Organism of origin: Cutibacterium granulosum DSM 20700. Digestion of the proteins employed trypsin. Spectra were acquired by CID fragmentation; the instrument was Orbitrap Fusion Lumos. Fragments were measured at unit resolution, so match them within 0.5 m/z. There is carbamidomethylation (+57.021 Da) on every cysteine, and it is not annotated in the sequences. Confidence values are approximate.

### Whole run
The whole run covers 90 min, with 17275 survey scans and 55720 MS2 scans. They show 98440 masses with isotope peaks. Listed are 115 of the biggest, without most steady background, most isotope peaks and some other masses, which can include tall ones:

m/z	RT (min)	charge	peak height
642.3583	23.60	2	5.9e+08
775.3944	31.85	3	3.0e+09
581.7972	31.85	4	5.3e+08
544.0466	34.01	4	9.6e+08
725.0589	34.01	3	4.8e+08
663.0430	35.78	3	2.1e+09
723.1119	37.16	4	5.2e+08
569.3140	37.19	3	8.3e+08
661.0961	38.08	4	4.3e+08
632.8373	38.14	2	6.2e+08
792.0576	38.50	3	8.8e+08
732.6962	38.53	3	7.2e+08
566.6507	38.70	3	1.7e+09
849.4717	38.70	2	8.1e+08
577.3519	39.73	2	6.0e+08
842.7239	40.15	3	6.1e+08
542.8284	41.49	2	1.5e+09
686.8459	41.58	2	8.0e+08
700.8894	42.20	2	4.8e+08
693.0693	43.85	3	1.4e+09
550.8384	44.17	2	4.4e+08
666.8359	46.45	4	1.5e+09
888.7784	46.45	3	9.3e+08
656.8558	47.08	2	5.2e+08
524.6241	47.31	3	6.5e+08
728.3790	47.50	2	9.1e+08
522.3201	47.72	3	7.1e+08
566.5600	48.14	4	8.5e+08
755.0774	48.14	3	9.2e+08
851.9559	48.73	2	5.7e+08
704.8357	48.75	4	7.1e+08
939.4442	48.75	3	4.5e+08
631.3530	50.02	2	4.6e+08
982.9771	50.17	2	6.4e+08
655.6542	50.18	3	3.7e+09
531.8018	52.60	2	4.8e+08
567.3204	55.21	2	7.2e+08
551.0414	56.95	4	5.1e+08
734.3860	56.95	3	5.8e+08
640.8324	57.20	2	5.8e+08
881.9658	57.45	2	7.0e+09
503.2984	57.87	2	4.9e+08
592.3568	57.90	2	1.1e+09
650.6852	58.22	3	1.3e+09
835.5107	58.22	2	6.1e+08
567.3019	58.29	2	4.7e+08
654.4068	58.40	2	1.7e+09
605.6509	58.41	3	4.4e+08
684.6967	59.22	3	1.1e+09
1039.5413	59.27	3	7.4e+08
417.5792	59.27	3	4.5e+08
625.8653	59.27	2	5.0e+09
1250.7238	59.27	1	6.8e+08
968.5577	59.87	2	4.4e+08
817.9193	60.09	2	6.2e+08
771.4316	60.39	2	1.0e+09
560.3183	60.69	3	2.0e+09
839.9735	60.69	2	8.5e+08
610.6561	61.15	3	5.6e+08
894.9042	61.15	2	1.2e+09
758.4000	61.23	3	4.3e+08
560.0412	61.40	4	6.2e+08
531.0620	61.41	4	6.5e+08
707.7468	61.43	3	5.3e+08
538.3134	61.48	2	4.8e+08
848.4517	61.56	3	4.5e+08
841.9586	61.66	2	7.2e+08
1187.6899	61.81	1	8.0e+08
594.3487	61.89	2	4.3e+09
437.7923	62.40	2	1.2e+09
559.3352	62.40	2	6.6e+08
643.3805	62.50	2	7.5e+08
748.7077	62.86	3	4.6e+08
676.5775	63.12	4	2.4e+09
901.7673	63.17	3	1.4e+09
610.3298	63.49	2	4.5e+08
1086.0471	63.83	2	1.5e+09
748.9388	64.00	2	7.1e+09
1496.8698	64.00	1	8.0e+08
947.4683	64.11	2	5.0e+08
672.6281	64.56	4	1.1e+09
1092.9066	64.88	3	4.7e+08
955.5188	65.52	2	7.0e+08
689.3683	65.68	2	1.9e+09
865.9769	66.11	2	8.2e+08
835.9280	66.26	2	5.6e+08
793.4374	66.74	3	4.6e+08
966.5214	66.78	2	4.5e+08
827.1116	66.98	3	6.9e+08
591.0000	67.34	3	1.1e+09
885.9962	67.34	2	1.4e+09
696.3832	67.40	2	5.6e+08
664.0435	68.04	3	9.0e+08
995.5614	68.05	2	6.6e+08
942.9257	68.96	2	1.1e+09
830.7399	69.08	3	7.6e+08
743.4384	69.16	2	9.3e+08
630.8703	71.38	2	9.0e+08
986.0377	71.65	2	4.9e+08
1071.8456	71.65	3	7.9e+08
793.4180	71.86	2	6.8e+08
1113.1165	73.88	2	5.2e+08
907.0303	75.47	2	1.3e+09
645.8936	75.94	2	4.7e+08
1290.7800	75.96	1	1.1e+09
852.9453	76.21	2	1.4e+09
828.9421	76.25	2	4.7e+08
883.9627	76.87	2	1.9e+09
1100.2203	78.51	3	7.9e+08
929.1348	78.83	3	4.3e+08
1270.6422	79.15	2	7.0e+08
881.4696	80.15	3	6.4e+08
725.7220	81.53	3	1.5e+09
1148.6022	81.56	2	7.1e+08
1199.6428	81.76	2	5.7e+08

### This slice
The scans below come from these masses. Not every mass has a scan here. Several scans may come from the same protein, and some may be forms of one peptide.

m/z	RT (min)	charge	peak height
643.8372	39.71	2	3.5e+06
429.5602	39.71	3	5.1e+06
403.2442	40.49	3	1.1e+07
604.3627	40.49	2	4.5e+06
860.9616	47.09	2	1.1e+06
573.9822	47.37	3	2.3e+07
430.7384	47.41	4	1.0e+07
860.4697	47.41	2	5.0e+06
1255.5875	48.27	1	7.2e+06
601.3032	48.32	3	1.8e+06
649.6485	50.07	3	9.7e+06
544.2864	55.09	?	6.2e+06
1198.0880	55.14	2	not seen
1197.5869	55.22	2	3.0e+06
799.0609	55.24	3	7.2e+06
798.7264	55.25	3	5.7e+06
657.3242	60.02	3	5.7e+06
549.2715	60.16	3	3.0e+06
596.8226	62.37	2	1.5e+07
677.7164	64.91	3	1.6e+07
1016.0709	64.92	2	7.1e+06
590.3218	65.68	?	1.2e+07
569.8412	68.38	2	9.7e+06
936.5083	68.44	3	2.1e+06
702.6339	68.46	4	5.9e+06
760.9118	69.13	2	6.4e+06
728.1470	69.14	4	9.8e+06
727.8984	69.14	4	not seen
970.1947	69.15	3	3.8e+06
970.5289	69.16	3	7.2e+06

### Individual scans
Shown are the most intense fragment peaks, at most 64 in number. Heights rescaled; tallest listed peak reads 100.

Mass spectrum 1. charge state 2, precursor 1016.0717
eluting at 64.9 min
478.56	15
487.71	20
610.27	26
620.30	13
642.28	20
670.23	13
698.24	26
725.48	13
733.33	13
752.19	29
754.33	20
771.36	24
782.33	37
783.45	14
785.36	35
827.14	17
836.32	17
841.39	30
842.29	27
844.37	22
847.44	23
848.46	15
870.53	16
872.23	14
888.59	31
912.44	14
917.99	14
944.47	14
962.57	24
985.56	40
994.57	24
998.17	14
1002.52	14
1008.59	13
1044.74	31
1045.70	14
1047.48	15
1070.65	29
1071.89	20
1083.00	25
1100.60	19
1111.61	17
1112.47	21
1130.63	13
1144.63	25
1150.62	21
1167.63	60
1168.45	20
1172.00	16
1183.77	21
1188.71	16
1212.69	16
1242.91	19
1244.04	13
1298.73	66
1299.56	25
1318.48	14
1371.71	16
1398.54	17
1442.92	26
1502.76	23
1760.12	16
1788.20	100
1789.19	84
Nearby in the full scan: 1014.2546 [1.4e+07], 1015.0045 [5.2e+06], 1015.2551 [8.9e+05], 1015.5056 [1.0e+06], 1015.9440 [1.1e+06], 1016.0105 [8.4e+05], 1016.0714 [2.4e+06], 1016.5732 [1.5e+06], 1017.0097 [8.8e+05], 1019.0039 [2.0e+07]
Peak identities:
1371.71: y12
1442.92: y13
844.37: y15^2
888.59: b9
1044.74: b10
1502.76: b14
752.19: b14^2
1788.20: b17
771.36: b8-H2O
870.53: b9-H2O
1242.91: y11 or b12
1045.70: b10+i
1789.19: b17+i
Leading candidate: TVGSMLAEVRPTLFVSVPK
Certainty: highly likely, 90%
Alternative assignments: n/a
From: AMP-binding enzyme (H641_02718, U1GLG1)

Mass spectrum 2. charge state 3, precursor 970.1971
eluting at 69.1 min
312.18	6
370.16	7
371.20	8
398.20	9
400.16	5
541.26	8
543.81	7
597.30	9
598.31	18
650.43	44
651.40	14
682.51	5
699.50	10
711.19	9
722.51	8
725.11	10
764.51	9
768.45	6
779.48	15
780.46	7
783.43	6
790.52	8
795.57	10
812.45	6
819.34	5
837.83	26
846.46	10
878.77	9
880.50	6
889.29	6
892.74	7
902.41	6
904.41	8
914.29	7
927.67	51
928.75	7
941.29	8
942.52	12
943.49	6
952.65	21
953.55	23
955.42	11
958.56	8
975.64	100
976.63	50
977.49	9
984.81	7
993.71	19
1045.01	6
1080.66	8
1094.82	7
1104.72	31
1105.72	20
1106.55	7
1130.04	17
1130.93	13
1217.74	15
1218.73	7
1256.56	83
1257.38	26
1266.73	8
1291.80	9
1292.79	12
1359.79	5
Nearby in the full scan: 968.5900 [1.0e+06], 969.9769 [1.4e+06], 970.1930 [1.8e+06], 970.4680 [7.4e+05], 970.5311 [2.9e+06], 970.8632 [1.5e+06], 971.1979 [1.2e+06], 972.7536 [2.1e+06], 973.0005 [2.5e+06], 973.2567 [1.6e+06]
Peak identities:
312.18: y2
650.43: y5
779.48: y6
975.64: y8
1104.72: y9
1217.74: y10
1359.79: y12
1291.80: y23^2
904.41: y24^3
880.50: b8
993.71: b9
1080.66: b10
1292.79: b12
846.46: b16^2
1130.04: b21^2
651.40: y5+i
780.46: y6+i
976.63: y8+i
1105.72: y9+i
1218.73: y10+i
Leading candidate: TPKPLTELISPDWAAALEPVEPQIHR
Certainty: almost certain, 99%
Alternative assignments: n/a
From: Uracil-DNA glycosylase (ung, U1F872)

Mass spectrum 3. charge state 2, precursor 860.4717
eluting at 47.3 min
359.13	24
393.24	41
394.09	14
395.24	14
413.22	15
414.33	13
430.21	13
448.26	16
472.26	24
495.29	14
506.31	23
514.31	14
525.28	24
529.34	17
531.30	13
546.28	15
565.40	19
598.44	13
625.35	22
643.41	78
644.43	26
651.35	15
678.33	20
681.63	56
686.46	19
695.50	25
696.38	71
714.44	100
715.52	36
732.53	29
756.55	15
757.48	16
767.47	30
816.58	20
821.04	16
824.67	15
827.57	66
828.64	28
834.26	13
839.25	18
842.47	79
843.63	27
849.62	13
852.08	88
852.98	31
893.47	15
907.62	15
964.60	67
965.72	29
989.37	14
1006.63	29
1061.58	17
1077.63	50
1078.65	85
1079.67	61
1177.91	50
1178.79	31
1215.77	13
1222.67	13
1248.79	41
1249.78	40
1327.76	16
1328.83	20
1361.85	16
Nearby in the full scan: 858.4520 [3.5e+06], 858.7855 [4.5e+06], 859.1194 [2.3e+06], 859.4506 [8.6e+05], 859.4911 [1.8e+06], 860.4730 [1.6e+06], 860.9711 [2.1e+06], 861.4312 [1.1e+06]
Peak identities:
393.24: y3
506.31: y4
643.41: y5
714.44: y6
827.57: y7
964.60: y8
1078.65: y9
1177.91: y10
1248.79: y11
1361.85: y12
681.63: y12^2
359.13: b3
472.26: b4
756.55: b7
893.47: b8
1006.63: b9
1077.63: b10
1327.76: b12
696.38: y6-H2O
1061.58: y9-NH3
525.28: b5-H2O
625.35: b6-NH3
394.09: y3+i
644.43: y5+i
715.52: y6+i
828.64: y7+i
965.72: y8+i
1079.67: y9+i
1178.79: y10+i
1249.78: y11+i
Leading candidate: TQELAVNHLAHLFAR
Certainty: almost certain, 99%
Alternative assignments: n/a
From: AMP-binding enzyme (H641_02718, U1GLG1)

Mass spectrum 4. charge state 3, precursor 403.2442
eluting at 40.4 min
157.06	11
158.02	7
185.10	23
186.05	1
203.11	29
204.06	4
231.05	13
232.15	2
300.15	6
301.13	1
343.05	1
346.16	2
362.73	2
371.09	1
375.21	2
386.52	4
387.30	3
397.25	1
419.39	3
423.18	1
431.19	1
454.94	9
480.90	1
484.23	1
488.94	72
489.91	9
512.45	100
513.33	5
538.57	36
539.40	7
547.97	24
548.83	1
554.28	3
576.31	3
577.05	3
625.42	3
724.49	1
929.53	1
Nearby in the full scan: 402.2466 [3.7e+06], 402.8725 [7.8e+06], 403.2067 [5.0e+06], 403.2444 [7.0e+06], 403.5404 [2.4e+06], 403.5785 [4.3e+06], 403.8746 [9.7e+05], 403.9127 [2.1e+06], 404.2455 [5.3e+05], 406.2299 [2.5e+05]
Peak identities:
375.21: y3
625.42: y5
724.49: y6
419.39: y7^2
454.94: y8^2
512.45: y9^2
547.97: y10^2
185.10: b2
300.15: b3
484.23: b5
157.06: y1-H2O or a2
Leading candidate: LADALVLHSIR
Certainty: almost certain, 99%
Alternative assignments: n/a
From: AMP-binding enzyme (H641_02718, U1GLG1)

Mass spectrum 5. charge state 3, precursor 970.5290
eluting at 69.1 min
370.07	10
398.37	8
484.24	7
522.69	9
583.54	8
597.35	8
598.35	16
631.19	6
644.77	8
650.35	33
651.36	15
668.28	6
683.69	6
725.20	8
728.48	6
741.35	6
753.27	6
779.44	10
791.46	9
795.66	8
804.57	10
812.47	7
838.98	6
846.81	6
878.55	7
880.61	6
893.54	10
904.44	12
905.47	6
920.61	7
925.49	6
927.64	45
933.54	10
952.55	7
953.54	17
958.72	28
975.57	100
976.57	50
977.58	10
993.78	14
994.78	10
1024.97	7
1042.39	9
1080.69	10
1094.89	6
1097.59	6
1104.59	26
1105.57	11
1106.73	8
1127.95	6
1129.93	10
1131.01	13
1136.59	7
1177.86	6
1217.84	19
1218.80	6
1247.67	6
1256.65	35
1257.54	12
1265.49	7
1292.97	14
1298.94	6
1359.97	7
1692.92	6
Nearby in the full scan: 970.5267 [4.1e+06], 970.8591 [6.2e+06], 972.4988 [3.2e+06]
Peak identities:
650.35: y5
779.44: y6
878.55: y7
975.57: y8
1104.59: y9
1217.84: y10
1136.59: y20^2
791.46: y21^3
904.44: y24^3
880.61: b8
993.78: b9
1080.69: b10
1129.93: b21^2
958.72: y17^2 or b18-H2O^2
651.36: y5+i
976.57: y8+i
994.78: b9+i
1105.57: y9+i
1218.80: y10+i
Leading candidate: TPKPLTELISPDWAAALEPVEPQIHR picked at isotope +1
Certainty: almost certain, 99%
Alternative assignments: n/a
From: Uracil-DNA glycosylase (ung, U1F872)

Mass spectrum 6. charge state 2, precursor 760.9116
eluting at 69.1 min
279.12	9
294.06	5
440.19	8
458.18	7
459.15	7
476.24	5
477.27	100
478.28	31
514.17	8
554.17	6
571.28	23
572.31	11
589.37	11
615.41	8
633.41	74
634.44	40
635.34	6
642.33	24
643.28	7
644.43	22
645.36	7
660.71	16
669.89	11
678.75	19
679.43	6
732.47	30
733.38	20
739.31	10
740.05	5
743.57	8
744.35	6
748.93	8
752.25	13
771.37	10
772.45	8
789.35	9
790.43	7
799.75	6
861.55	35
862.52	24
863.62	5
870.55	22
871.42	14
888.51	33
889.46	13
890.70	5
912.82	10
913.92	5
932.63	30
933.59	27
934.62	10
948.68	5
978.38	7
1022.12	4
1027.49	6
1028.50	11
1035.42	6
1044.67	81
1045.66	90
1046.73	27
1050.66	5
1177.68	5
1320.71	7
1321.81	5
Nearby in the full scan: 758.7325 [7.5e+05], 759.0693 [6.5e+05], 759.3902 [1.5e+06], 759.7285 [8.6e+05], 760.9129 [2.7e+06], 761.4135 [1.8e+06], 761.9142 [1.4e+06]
Compared with scan 1, this peptide measures about 510.32 Da lighter. The peaks in common include that scan's b9 and b10. Moved by the same mass: that scan's y12 to 861.55 (y7 here), y13 to 932.63 (y8 here).
Peak identities:
279.12: y2
477.27: y4
633.41: y5
732.47: y6
861.55: y7
932.63: y8
1045.66: y9
1320.71: y12
476.24: b5
589.37: b6
789.35: b8
888.51: b9
1044.67: b10
615.41: y5-H2O
458.18: b5-H2O
571.28: b6-H2O
642.33: b7-H2O
771.37: b8-H2O
870.55: b9-H2O
1027.49: b10-NH3
752.25: precursor-H2O^2
478.28: y4+i
572.31: b6-H2O+i
634.44: y5+i
643.28: b7-H2O+i
862.52: y7+i
871.42: b9-H2O+i
889.46: b9+i
1046.73: y9+i
1321.81: y12+i
Leading candidate: TVGSMLAEVRPTLF
Certainty: almost certain, 99%
Alternative assignments: n/a
From: AMP-binding enzyme (H641_02718, U1GLG1)

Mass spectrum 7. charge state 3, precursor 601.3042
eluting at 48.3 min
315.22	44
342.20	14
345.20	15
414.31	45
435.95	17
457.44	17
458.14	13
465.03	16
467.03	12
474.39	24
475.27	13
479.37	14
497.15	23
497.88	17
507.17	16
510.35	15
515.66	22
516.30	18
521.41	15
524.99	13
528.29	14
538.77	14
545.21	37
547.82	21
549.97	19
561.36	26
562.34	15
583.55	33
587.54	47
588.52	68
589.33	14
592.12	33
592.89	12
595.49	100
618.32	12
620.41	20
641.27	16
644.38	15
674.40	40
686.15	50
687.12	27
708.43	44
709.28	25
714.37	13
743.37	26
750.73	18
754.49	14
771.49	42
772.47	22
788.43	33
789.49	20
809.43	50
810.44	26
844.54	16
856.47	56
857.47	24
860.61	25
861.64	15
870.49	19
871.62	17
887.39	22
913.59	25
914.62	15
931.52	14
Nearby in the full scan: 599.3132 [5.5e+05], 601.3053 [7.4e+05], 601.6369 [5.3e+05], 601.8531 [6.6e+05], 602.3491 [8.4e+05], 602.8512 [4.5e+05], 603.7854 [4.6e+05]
Peak identities:
345.20: y3
474.39: y4
545.21: y5
708.43: y6
809.43: y7
458.14: b4
644.38: b5
743.37: b6
856.47: b7
547.82: b9^2
528.29: y5-NH3
595.49: precursor-H2O^3
709.28: y6+i
810.44: y7+i
857.47: b7+i
Leading candidate: RDGEWVLHTYAELGR
Certainty: highly likely, 95%
Alternative assignments: n/a
From: AMP-binding enzyme (H641_02718, U1GLG1)

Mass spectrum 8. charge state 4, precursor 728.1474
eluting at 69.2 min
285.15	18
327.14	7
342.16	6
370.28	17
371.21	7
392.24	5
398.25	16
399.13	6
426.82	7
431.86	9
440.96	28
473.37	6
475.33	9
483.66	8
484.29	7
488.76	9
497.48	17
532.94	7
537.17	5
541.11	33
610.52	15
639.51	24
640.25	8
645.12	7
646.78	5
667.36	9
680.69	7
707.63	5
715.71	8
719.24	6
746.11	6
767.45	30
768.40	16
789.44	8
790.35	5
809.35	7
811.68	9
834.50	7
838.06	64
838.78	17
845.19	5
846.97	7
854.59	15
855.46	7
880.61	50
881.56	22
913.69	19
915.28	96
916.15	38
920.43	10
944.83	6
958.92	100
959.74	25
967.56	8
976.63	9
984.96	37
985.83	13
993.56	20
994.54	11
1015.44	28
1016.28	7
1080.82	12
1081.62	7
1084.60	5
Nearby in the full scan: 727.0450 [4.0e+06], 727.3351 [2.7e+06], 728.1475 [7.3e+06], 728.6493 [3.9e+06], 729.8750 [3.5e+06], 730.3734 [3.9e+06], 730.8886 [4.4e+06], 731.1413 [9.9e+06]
Relative to scan 2, this peptide measures about 0.99 Da heavier. Recurring here: that scan's b8, b9 and b10.
Peak identities:
976.63: y8
915.28: y16^2
958.92: y17^2
1015.44: y18^2
327.14: b3
767.45: b7
880.61: b8
440.96: b8^2
993.56: b9
497.48: b9^2
1080.82: b10
541.11: b10^2
967.56: b18^2
768.40: b7+i
881.56: b8+i
994.54: b9+i
Leading candidate: TPKPLTELISPDWAAALEPVEPQ[Deamidated]IHR
Certainty: about even, 50%
Alternative assignments: TPKPLTELISPDWAAALEPVEPQIHR picked at isotope +1 - about even, 40%
A deamidated peptide is hard to tell from a heavier isotope of the unmodified one.
From: Uracil-DNA glycosylase (ung, U1F872)

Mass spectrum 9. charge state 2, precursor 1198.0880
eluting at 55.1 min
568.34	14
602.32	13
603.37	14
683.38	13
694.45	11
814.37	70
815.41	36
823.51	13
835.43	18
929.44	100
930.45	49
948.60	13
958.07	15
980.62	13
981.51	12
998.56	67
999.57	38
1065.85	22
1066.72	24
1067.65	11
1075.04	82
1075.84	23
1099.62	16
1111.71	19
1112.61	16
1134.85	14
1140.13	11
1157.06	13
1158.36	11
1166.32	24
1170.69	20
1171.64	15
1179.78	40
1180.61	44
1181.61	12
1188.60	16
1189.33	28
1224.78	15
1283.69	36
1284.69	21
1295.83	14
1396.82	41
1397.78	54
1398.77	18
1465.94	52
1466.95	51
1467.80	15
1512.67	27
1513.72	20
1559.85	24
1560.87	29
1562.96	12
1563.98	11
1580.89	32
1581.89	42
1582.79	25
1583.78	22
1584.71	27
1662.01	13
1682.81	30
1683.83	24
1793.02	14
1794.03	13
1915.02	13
Peak identities:
835.43: y9
998.56: y10
1111.71: y11
1224.78: y12
1295.83: y13
1465.94: y15
1580.89: y16
1793.02: y18
1075.04: y21^2
602.32: b5
814.37: b7
929.44: b8
1099.62: b10
1170.69: b11
1283.69: b12
1396.82: b13
1559.85: b14
980.62: y10-H2O
1188.60: precursor-H2O^2
815.41: b7+i
930.45: b8+i
999.57: y10+i
1112.61: y11+i
1171.64: b11+i
1284.69: b12+i
1466.95: y15+i
1560.87: b14+i
1794.03: y18+i
Leading candidate: MDQARPDDVAALIYTSGTTGSPK picked at isotope +1
Certainty: almost certain, 99%
Alternative assignments: n/a
From: AMP-binding enzyme (H641_02718, U1GLG1)

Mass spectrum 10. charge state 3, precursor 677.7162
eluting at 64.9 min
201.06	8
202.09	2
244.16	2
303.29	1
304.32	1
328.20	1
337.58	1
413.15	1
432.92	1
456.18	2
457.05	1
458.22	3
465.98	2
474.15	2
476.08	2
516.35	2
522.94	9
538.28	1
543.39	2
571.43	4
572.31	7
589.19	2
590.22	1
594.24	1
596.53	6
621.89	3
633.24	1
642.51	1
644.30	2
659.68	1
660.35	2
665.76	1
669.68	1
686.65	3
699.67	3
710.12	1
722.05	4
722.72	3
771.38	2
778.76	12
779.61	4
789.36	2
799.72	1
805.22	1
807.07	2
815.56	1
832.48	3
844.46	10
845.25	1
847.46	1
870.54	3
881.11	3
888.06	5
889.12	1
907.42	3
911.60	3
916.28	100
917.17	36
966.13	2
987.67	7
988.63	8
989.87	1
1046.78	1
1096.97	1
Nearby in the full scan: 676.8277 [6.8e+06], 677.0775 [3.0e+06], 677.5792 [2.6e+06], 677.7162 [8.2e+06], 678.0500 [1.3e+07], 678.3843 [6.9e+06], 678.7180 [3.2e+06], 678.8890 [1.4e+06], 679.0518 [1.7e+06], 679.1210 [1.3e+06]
Peak identities:
244.16: y2
987.67: y9
572.31: y10^2
686.65: y12^2
722.05: y13^2
778.76: y14^2
844.46: y15^2
916.28: y17^2
201.06: b2
476.08: b5
660.35: b7
522.94: b10^2
Leading candidate: TVGSMLAEVRPTLFVSVPK
Certainty: almost certain, 99%
Alternative assignments: n/a
From: AMP-binding enzyme (H641_02718, U1GLG1)

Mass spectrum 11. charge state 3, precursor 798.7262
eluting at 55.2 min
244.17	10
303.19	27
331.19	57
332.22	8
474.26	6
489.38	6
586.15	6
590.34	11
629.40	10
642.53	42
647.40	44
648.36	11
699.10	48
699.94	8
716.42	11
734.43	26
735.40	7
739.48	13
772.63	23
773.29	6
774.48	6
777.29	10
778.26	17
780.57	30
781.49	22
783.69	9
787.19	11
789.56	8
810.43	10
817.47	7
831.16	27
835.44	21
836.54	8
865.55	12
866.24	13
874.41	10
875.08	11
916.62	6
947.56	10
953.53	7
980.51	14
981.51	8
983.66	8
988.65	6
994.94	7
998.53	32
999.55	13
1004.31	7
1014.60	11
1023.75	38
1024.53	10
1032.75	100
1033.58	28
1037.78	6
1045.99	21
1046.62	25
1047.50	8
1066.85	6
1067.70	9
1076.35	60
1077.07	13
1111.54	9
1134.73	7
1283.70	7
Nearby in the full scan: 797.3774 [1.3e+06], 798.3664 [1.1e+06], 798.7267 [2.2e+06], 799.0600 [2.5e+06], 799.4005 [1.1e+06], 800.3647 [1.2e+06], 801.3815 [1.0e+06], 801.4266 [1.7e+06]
Peak identities:
244.17: y2
331.19: y3
489.38: y5
590.34: y6
647.40: y7
734.43: y8
835.44: y9
998.53: y10
1111.54: y11
1283.70: b12
642.53: b12^2
699.10: b13^2
780.57: b14^2
831.16: b15^2
874.41: b16^2
953.53: b18^2
1004.31: b19^2
1032.75: b20^2
1076.35: b21^2
629.40: y7-H2O
716.42: y8-H2O
817.47: y9-H2O
980.51: y10-H2O
865.55: b16-H2O^2
994.94: b19-H2O^2
1023.75: b20-H2O^2
735.40: y8+i
836.54: y9+i
999.55: y10+i
Leading candidate: MDQARPDDVAALIYTSGTTGSPK
Certainty: almost certain, 99%
Alternative assignments: n/a
From: AMP-binding enzyme (H641_02718, U1GLG1)

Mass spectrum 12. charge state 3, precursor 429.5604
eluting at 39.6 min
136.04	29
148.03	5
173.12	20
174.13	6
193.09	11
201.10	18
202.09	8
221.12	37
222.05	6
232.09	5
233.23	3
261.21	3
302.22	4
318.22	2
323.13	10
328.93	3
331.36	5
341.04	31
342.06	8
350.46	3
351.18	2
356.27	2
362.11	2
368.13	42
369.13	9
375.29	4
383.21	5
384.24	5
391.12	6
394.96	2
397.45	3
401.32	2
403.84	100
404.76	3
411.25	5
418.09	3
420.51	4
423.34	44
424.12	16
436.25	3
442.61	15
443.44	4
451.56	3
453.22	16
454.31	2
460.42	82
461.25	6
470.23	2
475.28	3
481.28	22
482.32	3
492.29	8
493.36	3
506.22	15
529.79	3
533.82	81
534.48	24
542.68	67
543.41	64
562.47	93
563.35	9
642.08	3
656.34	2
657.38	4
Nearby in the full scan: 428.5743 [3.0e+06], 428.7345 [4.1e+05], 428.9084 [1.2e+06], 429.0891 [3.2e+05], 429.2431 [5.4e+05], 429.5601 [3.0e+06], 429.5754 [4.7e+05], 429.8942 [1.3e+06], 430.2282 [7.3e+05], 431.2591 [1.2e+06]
Peak identities:
506.22: y4
403.84: y7^2
460.42: y8^2
533.82: y9^2
562.47: y10^2
221.12: b2
368.13: b3
481.28: b4
193.09: a2
453.22: a4
136.04: imm Y
369.13: b3+i
482.32: b4+i
Leading candidate: YGFLGSRPFSR
Certainty: almost certain, 99%
Alternative assignments: n/a
From: Uracil-DNA glycosylase (ung, U1F872)

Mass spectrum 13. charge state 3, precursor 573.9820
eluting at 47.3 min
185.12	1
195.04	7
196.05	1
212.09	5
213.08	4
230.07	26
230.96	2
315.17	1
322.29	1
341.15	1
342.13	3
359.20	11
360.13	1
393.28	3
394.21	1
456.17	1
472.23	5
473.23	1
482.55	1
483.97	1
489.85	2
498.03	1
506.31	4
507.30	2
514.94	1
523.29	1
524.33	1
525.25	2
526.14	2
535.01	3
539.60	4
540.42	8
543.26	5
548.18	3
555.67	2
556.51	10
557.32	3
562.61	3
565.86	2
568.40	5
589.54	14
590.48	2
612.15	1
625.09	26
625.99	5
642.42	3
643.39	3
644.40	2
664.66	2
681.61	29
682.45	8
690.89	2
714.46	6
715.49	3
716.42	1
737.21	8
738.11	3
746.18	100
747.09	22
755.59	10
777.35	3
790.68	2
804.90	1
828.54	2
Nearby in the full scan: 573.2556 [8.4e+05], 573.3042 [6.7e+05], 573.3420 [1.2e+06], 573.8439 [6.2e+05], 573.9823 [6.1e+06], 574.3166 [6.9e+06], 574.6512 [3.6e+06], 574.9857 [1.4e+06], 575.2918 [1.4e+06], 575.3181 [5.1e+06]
Same neutral mass as scan 3, at another charge and at about the same time. The peaks in common include that scan's b3, b4, y3, y4, y5, y6 and y12^2.
Peak identities:
393.28: y3
506.31: y4
643.39: y5
714.46: y6
589.54: y10^2
625.09: y11^2
681.61: y12^2
746.18: y13^2
230.07: b2
359.20: b3
472.23: b4
543.26: b5
642.42: b6
212.09: b2-H2O
342.13: b3-NH3
360.13: b3+i
473.23: b4+i
715.49: y6+i
Leading candidate: TQELAVNHLAHLFAR
Certainty: almost certain, 99%
Alternative assignments: n/a
From: AMP-binding enzyme (H641_02718, U1GLG1)

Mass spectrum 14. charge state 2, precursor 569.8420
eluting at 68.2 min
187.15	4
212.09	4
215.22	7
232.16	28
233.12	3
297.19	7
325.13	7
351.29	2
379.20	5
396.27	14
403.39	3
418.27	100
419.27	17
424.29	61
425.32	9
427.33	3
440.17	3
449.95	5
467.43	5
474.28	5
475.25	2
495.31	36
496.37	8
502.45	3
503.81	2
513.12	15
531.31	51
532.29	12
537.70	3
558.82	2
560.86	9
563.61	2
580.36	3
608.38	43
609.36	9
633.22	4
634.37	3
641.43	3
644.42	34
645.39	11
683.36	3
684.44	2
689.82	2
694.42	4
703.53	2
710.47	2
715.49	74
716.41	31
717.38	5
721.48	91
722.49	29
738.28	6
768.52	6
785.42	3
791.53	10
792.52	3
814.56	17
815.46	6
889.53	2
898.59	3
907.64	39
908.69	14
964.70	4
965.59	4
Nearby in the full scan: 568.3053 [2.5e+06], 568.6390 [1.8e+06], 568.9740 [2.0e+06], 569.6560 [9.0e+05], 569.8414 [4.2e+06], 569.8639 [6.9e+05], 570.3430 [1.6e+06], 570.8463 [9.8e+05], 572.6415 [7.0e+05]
Peak identities:
232.16: y2
418.27: y3
531.31: y4
644.42: y5
715.49: y6
814.56: y7
513.12: y9^2
212.09: b3
325.13: b4
424.29: b5
495.31: b6
608.38: b7
721.48: b8
907.64: b9
964.70: b10
215.22: y2-NH3
703.53: b8-H2O
889.53: b9-H2O
297.19: a4
396.27: a5
560.86: precursor-H2O^2
419.27: y3+i
425.32: b5+i
496.37: b6+i
532.29: y4+i
609.36: b7+i
645.39: y5+i
716.41: y6+i
722.49: b8+i
815.46: y7+i
908.69: b9+i
Leading candidate: GGPLVAILWGR
Certainty: almost certain, 99%
Alternative assignments: n/a
From: Uracil-DNA glycosylase (ung, U1F872)

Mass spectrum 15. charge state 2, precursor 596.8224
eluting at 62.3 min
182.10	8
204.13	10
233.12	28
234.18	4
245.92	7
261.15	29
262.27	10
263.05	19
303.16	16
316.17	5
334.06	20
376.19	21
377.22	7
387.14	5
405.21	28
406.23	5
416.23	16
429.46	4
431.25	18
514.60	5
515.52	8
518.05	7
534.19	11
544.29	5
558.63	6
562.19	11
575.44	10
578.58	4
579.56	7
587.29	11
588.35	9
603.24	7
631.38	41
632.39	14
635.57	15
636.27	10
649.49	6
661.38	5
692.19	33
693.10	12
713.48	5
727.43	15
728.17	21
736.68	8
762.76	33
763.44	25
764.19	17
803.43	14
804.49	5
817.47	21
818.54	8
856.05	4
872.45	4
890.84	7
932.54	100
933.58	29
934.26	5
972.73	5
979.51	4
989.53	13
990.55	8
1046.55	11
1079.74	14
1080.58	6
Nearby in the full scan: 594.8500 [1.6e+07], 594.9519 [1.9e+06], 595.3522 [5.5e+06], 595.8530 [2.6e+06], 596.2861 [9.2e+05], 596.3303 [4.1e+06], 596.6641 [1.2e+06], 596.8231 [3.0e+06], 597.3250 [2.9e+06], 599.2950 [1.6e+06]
Peak identities:
204.13: y2
303.16: y3
431.25: y4
631.38: y6
316.17: y6^2
817.47: y7
932.54: y8
261.15: b2
376.19: b3
562.19: b4
989.53: b8
1046.55: b9
872.45: b7-H2O
233.12: a2
534.19: a4
377.22: b3+i
632.39: y6+i
818.54: y7+i
933.58: y8+i
990.55: b8+i
Leading candidate: IFDWSLQVGK
Certainty: almost certain, 99%
Alternative assignments: n/a
From: AMP-binding enzyme (H641_02718, U1GLG1)

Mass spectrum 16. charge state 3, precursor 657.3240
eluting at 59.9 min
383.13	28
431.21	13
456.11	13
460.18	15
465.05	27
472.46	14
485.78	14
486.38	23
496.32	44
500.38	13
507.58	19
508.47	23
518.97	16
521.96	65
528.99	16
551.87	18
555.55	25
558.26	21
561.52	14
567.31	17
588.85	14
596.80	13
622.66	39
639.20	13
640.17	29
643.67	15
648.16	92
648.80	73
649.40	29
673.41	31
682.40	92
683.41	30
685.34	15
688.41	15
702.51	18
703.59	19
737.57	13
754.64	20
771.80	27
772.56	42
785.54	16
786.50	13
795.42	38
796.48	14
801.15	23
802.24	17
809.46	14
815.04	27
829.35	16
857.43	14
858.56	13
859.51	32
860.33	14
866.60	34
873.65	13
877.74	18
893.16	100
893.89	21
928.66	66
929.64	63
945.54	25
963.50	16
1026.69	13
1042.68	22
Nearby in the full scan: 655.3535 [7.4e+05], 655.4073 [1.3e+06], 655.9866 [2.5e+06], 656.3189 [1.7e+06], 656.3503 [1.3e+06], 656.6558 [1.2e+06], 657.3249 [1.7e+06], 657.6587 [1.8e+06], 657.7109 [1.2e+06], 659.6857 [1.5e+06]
Peak identities:
383.13: y3
496.32: y4
567.31: y5
682.40: y6
795.42: y7
866.60: y8
1026.69: y9
893.16: y16^2
558.26: b5
673.41: b6
772.56: b7
702.51: b13^2
683.41: y6+i
796.48: y7+i
Leading candidate: GKGWEDVTACAIDALAHR
Certainty: almost certain, 99%
Alternative assignments: n/a
From: Uracil-DNA glycosylase (ung, U1F872)

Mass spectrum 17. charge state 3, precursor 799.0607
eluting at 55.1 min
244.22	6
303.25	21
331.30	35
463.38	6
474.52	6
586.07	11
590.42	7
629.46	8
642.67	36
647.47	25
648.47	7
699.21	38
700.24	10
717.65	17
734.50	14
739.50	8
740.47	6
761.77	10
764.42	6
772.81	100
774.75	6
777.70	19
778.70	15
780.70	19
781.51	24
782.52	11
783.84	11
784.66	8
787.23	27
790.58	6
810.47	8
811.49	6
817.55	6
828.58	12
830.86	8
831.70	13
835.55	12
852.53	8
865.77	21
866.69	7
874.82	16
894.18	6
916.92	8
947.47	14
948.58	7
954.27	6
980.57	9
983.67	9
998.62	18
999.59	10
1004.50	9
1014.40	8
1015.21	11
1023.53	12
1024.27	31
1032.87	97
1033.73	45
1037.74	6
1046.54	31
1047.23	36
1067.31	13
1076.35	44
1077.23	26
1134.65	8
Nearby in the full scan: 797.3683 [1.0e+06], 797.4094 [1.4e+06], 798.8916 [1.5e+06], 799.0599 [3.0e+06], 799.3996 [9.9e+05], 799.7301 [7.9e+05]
Relative to scan 11, the neutral mass is about 1.00 Da heavier. Recurring here: scan 11's b21^2, y2, y3, y6, y7, y8, y9 and y10.
Peak identities:
244.22: y2
331.30: y3
590.42: y6
647.47: y7
734.50: y8
835.55: y9
998.62: y10
642.67: b12^2
699.21: b13^2
831.70: b15^2
874.82: b16^2
954.27: b18^2
1004.50: b19^2
1032.87: b20^2
1076.35: b21^2
629.46: y7-H2O
817.55: y9-H2O
980.57: y10-H2O
1024.27: b20-H2O^2
999.59: y10+i
Leading candidate: MDQ[Deamidated]ARPDDVAALIYTSGTTGSPK
Certainty: about even, 55%
Alternative assignments: MDQARPDDVAALIYTSGTTGSPK picked at isotope +1 - less likely, 35%
A deamidated peptide is hard to tell from a heavier isotope of the unmodified one.
From: AMP-binding enzyme (H641_02718, U1GLG1)

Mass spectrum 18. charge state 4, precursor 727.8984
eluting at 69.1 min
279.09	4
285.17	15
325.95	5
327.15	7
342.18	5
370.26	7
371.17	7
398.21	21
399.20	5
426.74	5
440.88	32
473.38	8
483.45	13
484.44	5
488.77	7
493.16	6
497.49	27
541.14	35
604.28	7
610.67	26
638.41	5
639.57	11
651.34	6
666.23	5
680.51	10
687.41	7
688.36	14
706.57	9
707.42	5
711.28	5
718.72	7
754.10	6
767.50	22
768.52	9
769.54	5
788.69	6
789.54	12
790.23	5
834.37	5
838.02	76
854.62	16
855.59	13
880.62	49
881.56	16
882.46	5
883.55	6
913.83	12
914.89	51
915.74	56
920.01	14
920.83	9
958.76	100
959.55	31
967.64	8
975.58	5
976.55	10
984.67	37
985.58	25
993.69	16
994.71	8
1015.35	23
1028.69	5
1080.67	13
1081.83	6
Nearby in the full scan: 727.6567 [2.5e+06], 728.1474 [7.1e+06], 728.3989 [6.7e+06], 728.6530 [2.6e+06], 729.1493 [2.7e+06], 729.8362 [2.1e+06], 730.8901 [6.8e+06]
The same neutral mass as scan 2, in a different charge state and at about the same time. Shared peaks include that scan's b8, b9 and b10.
Peak identities:
325.95: y5^2
680.51: y12^2
914.89: y16^2
610.67: y16^3
958.76: y17^2
639.57: y17^3
1015.35: y18^2
327.15: b3
638.41: b6
767.50: b7
880.62: b8
440.88: b8^2
993.69: b9
497.49: b9^2
1080.67: b10
541.14: b10^2
967.64: b18^2
976.55: b9-NH3
768.52: b7+i
881.56: b8+i
994.71: b9+i
1081.83: b10+i
Leading candidate: TPKPLTELISPDWAAALEPVEPQIHR
Certainty: highly likely, 90%
Alternative assignments: n/a
From: Uracil-DNA glycosylase (ung, U1F872)

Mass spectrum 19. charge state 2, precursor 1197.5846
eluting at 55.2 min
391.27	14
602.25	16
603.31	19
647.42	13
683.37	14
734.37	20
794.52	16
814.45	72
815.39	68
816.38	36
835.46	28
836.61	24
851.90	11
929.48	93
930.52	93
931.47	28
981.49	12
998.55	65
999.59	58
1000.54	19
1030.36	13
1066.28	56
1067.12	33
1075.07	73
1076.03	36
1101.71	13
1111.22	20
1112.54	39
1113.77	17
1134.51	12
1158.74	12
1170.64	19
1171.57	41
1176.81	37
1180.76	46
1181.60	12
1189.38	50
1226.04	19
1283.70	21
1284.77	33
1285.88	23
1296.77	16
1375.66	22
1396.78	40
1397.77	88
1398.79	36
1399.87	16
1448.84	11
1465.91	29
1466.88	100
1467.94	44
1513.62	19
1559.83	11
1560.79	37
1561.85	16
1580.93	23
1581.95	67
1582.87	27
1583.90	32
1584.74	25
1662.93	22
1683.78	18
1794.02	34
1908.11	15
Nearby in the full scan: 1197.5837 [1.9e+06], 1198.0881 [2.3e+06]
The same neutral mass as scan 11, in a different charge state and at about the same time. Recurring here: that scan's b12, y7, y8, y9 and y10.
Peak identities:
647.42: y7
734.37: y8
835.46: y9
998.55: y10
1465.91: y15
1580.93: y16
602.25: b5
814.45: b7
929.48: b8
1170.64: b11
1283.70: b12
1396.78: b13
1559.83: b14
981.49: y10-NH3
1448.84: y15-NH3
Leading candidate: MDQARPDDVAALIYTSGTTGSPK
Certainty: almost certain, 99%
Alternative assignments: n/a
From: AMP-binding enzyme (H641_02718, U1GLG1)

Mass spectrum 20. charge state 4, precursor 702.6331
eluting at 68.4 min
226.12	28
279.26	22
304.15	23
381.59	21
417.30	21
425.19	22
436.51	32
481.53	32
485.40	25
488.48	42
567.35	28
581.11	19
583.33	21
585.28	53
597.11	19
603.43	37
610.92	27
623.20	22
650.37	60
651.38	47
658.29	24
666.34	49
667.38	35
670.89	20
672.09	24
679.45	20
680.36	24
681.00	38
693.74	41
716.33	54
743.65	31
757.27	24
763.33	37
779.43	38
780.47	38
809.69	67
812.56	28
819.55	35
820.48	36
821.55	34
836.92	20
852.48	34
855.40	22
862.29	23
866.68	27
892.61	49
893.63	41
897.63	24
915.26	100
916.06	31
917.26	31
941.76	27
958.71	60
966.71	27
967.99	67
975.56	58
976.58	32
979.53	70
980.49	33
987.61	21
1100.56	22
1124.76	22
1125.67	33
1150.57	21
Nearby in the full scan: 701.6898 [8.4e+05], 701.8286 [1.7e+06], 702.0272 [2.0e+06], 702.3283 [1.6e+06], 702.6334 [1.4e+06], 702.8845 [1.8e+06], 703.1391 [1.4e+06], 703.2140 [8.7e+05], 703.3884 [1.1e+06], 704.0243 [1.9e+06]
Compared with scan 18, this peptide measures about 101.06 Da lighter. The peaks in common include scan 18's y16^2 and y17^2. Moved by the same mass: scan 18's b3 to 226.12 (b2 here), b7 to 666.34 (b6 here), b9 to 892.61 (b8 here), b10 to 979.53 (b9 here).
Peak identities:
425.19: y3
650.37: y5
975.56: y8
488.48: y8^2
866.68: y15^2
915.26: y16^2
958.71: y17^2
226.12: b2
666.34: b6
892.61: b8
979.53: b9
852.48: b16^2
680.36: y12^2 or b12-H2O^2
779.43: y6 or b7
976.58: y8+i
980.49: b9+i
Leading candidate: PKPLTELISPDWAAALEPVEPQIHR
Certainty: almost certain, 99%
Alternative assignments: n/a
From: Uracil-DNA glycosylase (ung, U1F872)

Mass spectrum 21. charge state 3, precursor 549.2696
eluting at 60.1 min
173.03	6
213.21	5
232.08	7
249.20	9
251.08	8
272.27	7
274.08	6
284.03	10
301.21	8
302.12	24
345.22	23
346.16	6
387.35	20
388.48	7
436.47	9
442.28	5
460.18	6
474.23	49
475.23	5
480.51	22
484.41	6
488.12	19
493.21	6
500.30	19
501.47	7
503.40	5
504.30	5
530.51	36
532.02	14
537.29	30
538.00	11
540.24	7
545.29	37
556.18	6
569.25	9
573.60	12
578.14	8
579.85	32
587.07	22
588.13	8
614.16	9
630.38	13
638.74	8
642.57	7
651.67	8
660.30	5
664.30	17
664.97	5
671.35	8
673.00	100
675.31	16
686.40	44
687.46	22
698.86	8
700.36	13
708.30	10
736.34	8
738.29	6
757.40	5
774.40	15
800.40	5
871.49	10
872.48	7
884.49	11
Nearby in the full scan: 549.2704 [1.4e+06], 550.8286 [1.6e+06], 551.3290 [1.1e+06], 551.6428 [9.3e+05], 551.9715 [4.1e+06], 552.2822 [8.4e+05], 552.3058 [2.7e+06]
Against scan 7, this peptide measures about 156.10 Da lighter. Recurring here: scan 7's y3, y4, y5 and y6. Moved by the same mass: that scan's b4 to 302.12 (b3 here), b5 to 488.12 (b4 here), b7 to 700.36 (b6 here).
Peak identities:
232.08: y2
345.22: y3
474.23: y4
545.29: y5
708.30: y6
530.51: y9^2
579.85: y10^2
673.00: y11^2
173.03: b2
302.12: b3
488.12: b4
700.36: b6
736.34: b13^2
284.03: b3-H2O
569.25: b5-H2O
698.86: b12-H2O^2
274.08: a3
460.18: a4
475.23: y4+i
Leading candidate: DGEWVLHTYAELGR
Certainty: almost certain, 99%
Alternative assignments: n/a
From: AMP-binding enzyme (H641_02718, U1GLG1)

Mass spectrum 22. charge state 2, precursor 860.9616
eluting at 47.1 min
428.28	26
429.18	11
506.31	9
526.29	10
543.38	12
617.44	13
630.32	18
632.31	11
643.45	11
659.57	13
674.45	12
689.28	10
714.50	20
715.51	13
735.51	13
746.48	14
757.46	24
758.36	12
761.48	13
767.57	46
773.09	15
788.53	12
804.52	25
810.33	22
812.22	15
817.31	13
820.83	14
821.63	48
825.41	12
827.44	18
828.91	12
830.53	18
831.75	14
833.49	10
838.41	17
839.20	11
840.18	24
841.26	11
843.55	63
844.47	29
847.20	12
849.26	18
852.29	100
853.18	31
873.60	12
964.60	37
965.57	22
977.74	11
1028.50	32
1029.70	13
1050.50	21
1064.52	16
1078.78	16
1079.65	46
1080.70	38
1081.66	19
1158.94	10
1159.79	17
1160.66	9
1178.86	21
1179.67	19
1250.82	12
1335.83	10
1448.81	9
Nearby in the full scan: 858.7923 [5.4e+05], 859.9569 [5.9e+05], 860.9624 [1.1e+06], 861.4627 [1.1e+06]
Relative to scan 3, this peptide measures about 0.98 Da heavier. Shared peaks include scan 3's y4, y5, y6, y7 and y8.
Peak identities:
506.31: y4
643.45: y5
714.50: y6
827.44: y7
964.60: y8
1079.65: y9
1178.86: y10
746.48: y13^2
543.38: b5
757.46: b7
526.29: b5-NH3
852.29: precursor-H2O^2
758.36: b7+i
965.57: y8+i
1080.70: y9+i
1179.67: y10+i
Leading candidate: TQELAVN[Deamidated]HLAHLFAR
Certainty: almost certain, 99%
Alternative assignments: n/a
From: AMP-binding enzyme (H641_02718, U1GLG1)

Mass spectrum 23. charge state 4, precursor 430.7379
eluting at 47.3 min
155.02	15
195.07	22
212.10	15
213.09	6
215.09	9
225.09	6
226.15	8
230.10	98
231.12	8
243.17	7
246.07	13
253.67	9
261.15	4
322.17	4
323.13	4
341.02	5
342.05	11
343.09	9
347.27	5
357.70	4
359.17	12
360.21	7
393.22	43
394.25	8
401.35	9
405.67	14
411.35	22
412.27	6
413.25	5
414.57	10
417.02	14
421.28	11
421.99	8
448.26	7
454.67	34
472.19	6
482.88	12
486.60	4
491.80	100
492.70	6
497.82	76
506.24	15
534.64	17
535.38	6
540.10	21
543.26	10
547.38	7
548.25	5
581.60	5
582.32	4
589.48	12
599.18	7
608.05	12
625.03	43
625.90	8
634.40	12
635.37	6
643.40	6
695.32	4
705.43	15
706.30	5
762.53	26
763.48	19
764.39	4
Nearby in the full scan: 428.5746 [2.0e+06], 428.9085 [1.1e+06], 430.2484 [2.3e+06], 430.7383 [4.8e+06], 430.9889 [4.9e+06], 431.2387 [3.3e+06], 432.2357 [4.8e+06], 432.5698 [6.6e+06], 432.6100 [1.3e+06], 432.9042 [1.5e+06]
The same neutral mass as scan 13, at another charge and at about the same time. Recurring here: scan 13's b3, b4, b5, y3, y4, y5, y10^2 and y11^2.
Peak identities:
246.07: y2
393.22: y3
506.24: y4
253.67: y4^2
643.40: y5
357.70: y6^2
414.57: y7^2
482.88: y8^2
540.10: y9^2
589.48: y10^2
625.03: y11^2
454.67: y12^3
497.82: y13^3
230.10: b2
359.17: b3
472.19: b4
543.26: b5
608.05: b11^2
212.10: b2-H2O
394.25: y3+i
Leading candidate: TQELAVNHLAHLFAR
Certainty: almost certain, 99%
Alternative assignments: n/a
From: AMP-binding enzyme (H641_02718, U1GLG1)

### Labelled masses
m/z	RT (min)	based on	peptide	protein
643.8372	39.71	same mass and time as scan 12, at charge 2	YGFLGSRPFSR	ung
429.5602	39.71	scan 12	YGFLGSRPFSR	ung
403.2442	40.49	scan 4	LADALVLHSIR	AMP-binding enzyme (U1GLG1)
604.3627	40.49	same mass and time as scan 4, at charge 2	LADALVLHSIR	AMP-binding enzyme (U1GLG1)
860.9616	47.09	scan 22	TQELAVN[Deamidated]HLAHLFAR	AMP-binding enzyme (U1GLG1)
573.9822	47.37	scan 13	TQELAVNHLAHLFAR	AMP-binding enzyme (U1GLG1)
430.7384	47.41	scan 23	TQELAVNHLAHLFAR	AMP-binding enzyme (U1GLG1)
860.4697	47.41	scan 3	TQELAVNHLAHLFAR	AMP-binding enzyme (U1GLG1)
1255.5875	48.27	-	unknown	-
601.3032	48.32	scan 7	RDGEWVLHTYAELGR	AMP-binding enzyme (U1GLG1)
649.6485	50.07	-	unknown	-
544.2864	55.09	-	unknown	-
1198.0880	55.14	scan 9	MDQARPDDVAALIYTSGTTGSPK picked at isotope +1	AMP-binding enzyme (U1GLG1)
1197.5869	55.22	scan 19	MDQARPDDVAALIYTSGTTGSPK	AMP-binding enzyme (U1GLG1)
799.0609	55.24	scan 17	MDQ[Deamidated]ARPDDVAALIYTSGTTGSPK (uncertain)	AMP-binding enzyme (U1GLG1)
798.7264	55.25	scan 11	MDQARPDDVAALIYTSGTTGSPK	AMP-binding enzyme (U1GLG1)
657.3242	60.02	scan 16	GKGWEDVTACAIDALAHR	ung
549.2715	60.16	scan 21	DGEWVLHTYAELGR	AMP-binding enzyme (U1GLG1)
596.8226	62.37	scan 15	IFDWSLQVGK	AMP-binding enzyme (U1GLG1)
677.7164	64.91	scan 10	TVGSMLAEVRPTLFVSVPK	AMP-binding enzyme (U1GLG1)
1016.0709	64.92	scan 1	TVGSMLAEVRPTLFVSVPK	AMP-binding enzyme (U1GLG1)
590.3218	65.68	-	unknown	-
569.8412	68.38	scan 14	GGPLVAILWGR	ung
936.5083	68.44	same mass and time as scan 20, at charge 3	PKPLTELISPDWAAALEPVEPQIHR	ung
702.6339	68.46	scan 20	PKPLTELISPDWAAALEPVEPQIHR	ung
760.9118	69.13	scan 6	TVGSMLAEVRPTLF	AMP-binding enzyme (U1GLG1)
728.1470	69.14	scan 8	TPKPLTELISPDWAAALEPVEPQ[Deamidated]IHR (uncertain)	ung
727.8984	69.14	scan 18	TPKPLTELISPDWAAALEPVEPQIHR	ung
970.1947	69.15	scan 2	TPKPLTELISPDWAAALEPVEPQIHR	ung
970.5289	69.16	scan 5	TPKPLTELISPDWAAALEPVEPQIHR picked at isotope +1	ung

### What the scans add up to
- Scans 1, 3, 4, 6, 7, 9, 10, 11, 13, 15, 17, 19, 21, 22 and 23: 8 peptides of AMP-binding enzyme (H641_02718, U1GLG1). These scans cover residues 2-16, 31-45, 261-283, 344-362, 384-393 and 415-425 of its 550 residues.
- Scans 2, 5, 8, 12, 14, 16, 18 and 20: 5 peptides of Uracil-DNA glycosylase (ung, U1F872). These scans cover residues 2-27, 142-170 and 197-207 of its 227 residues.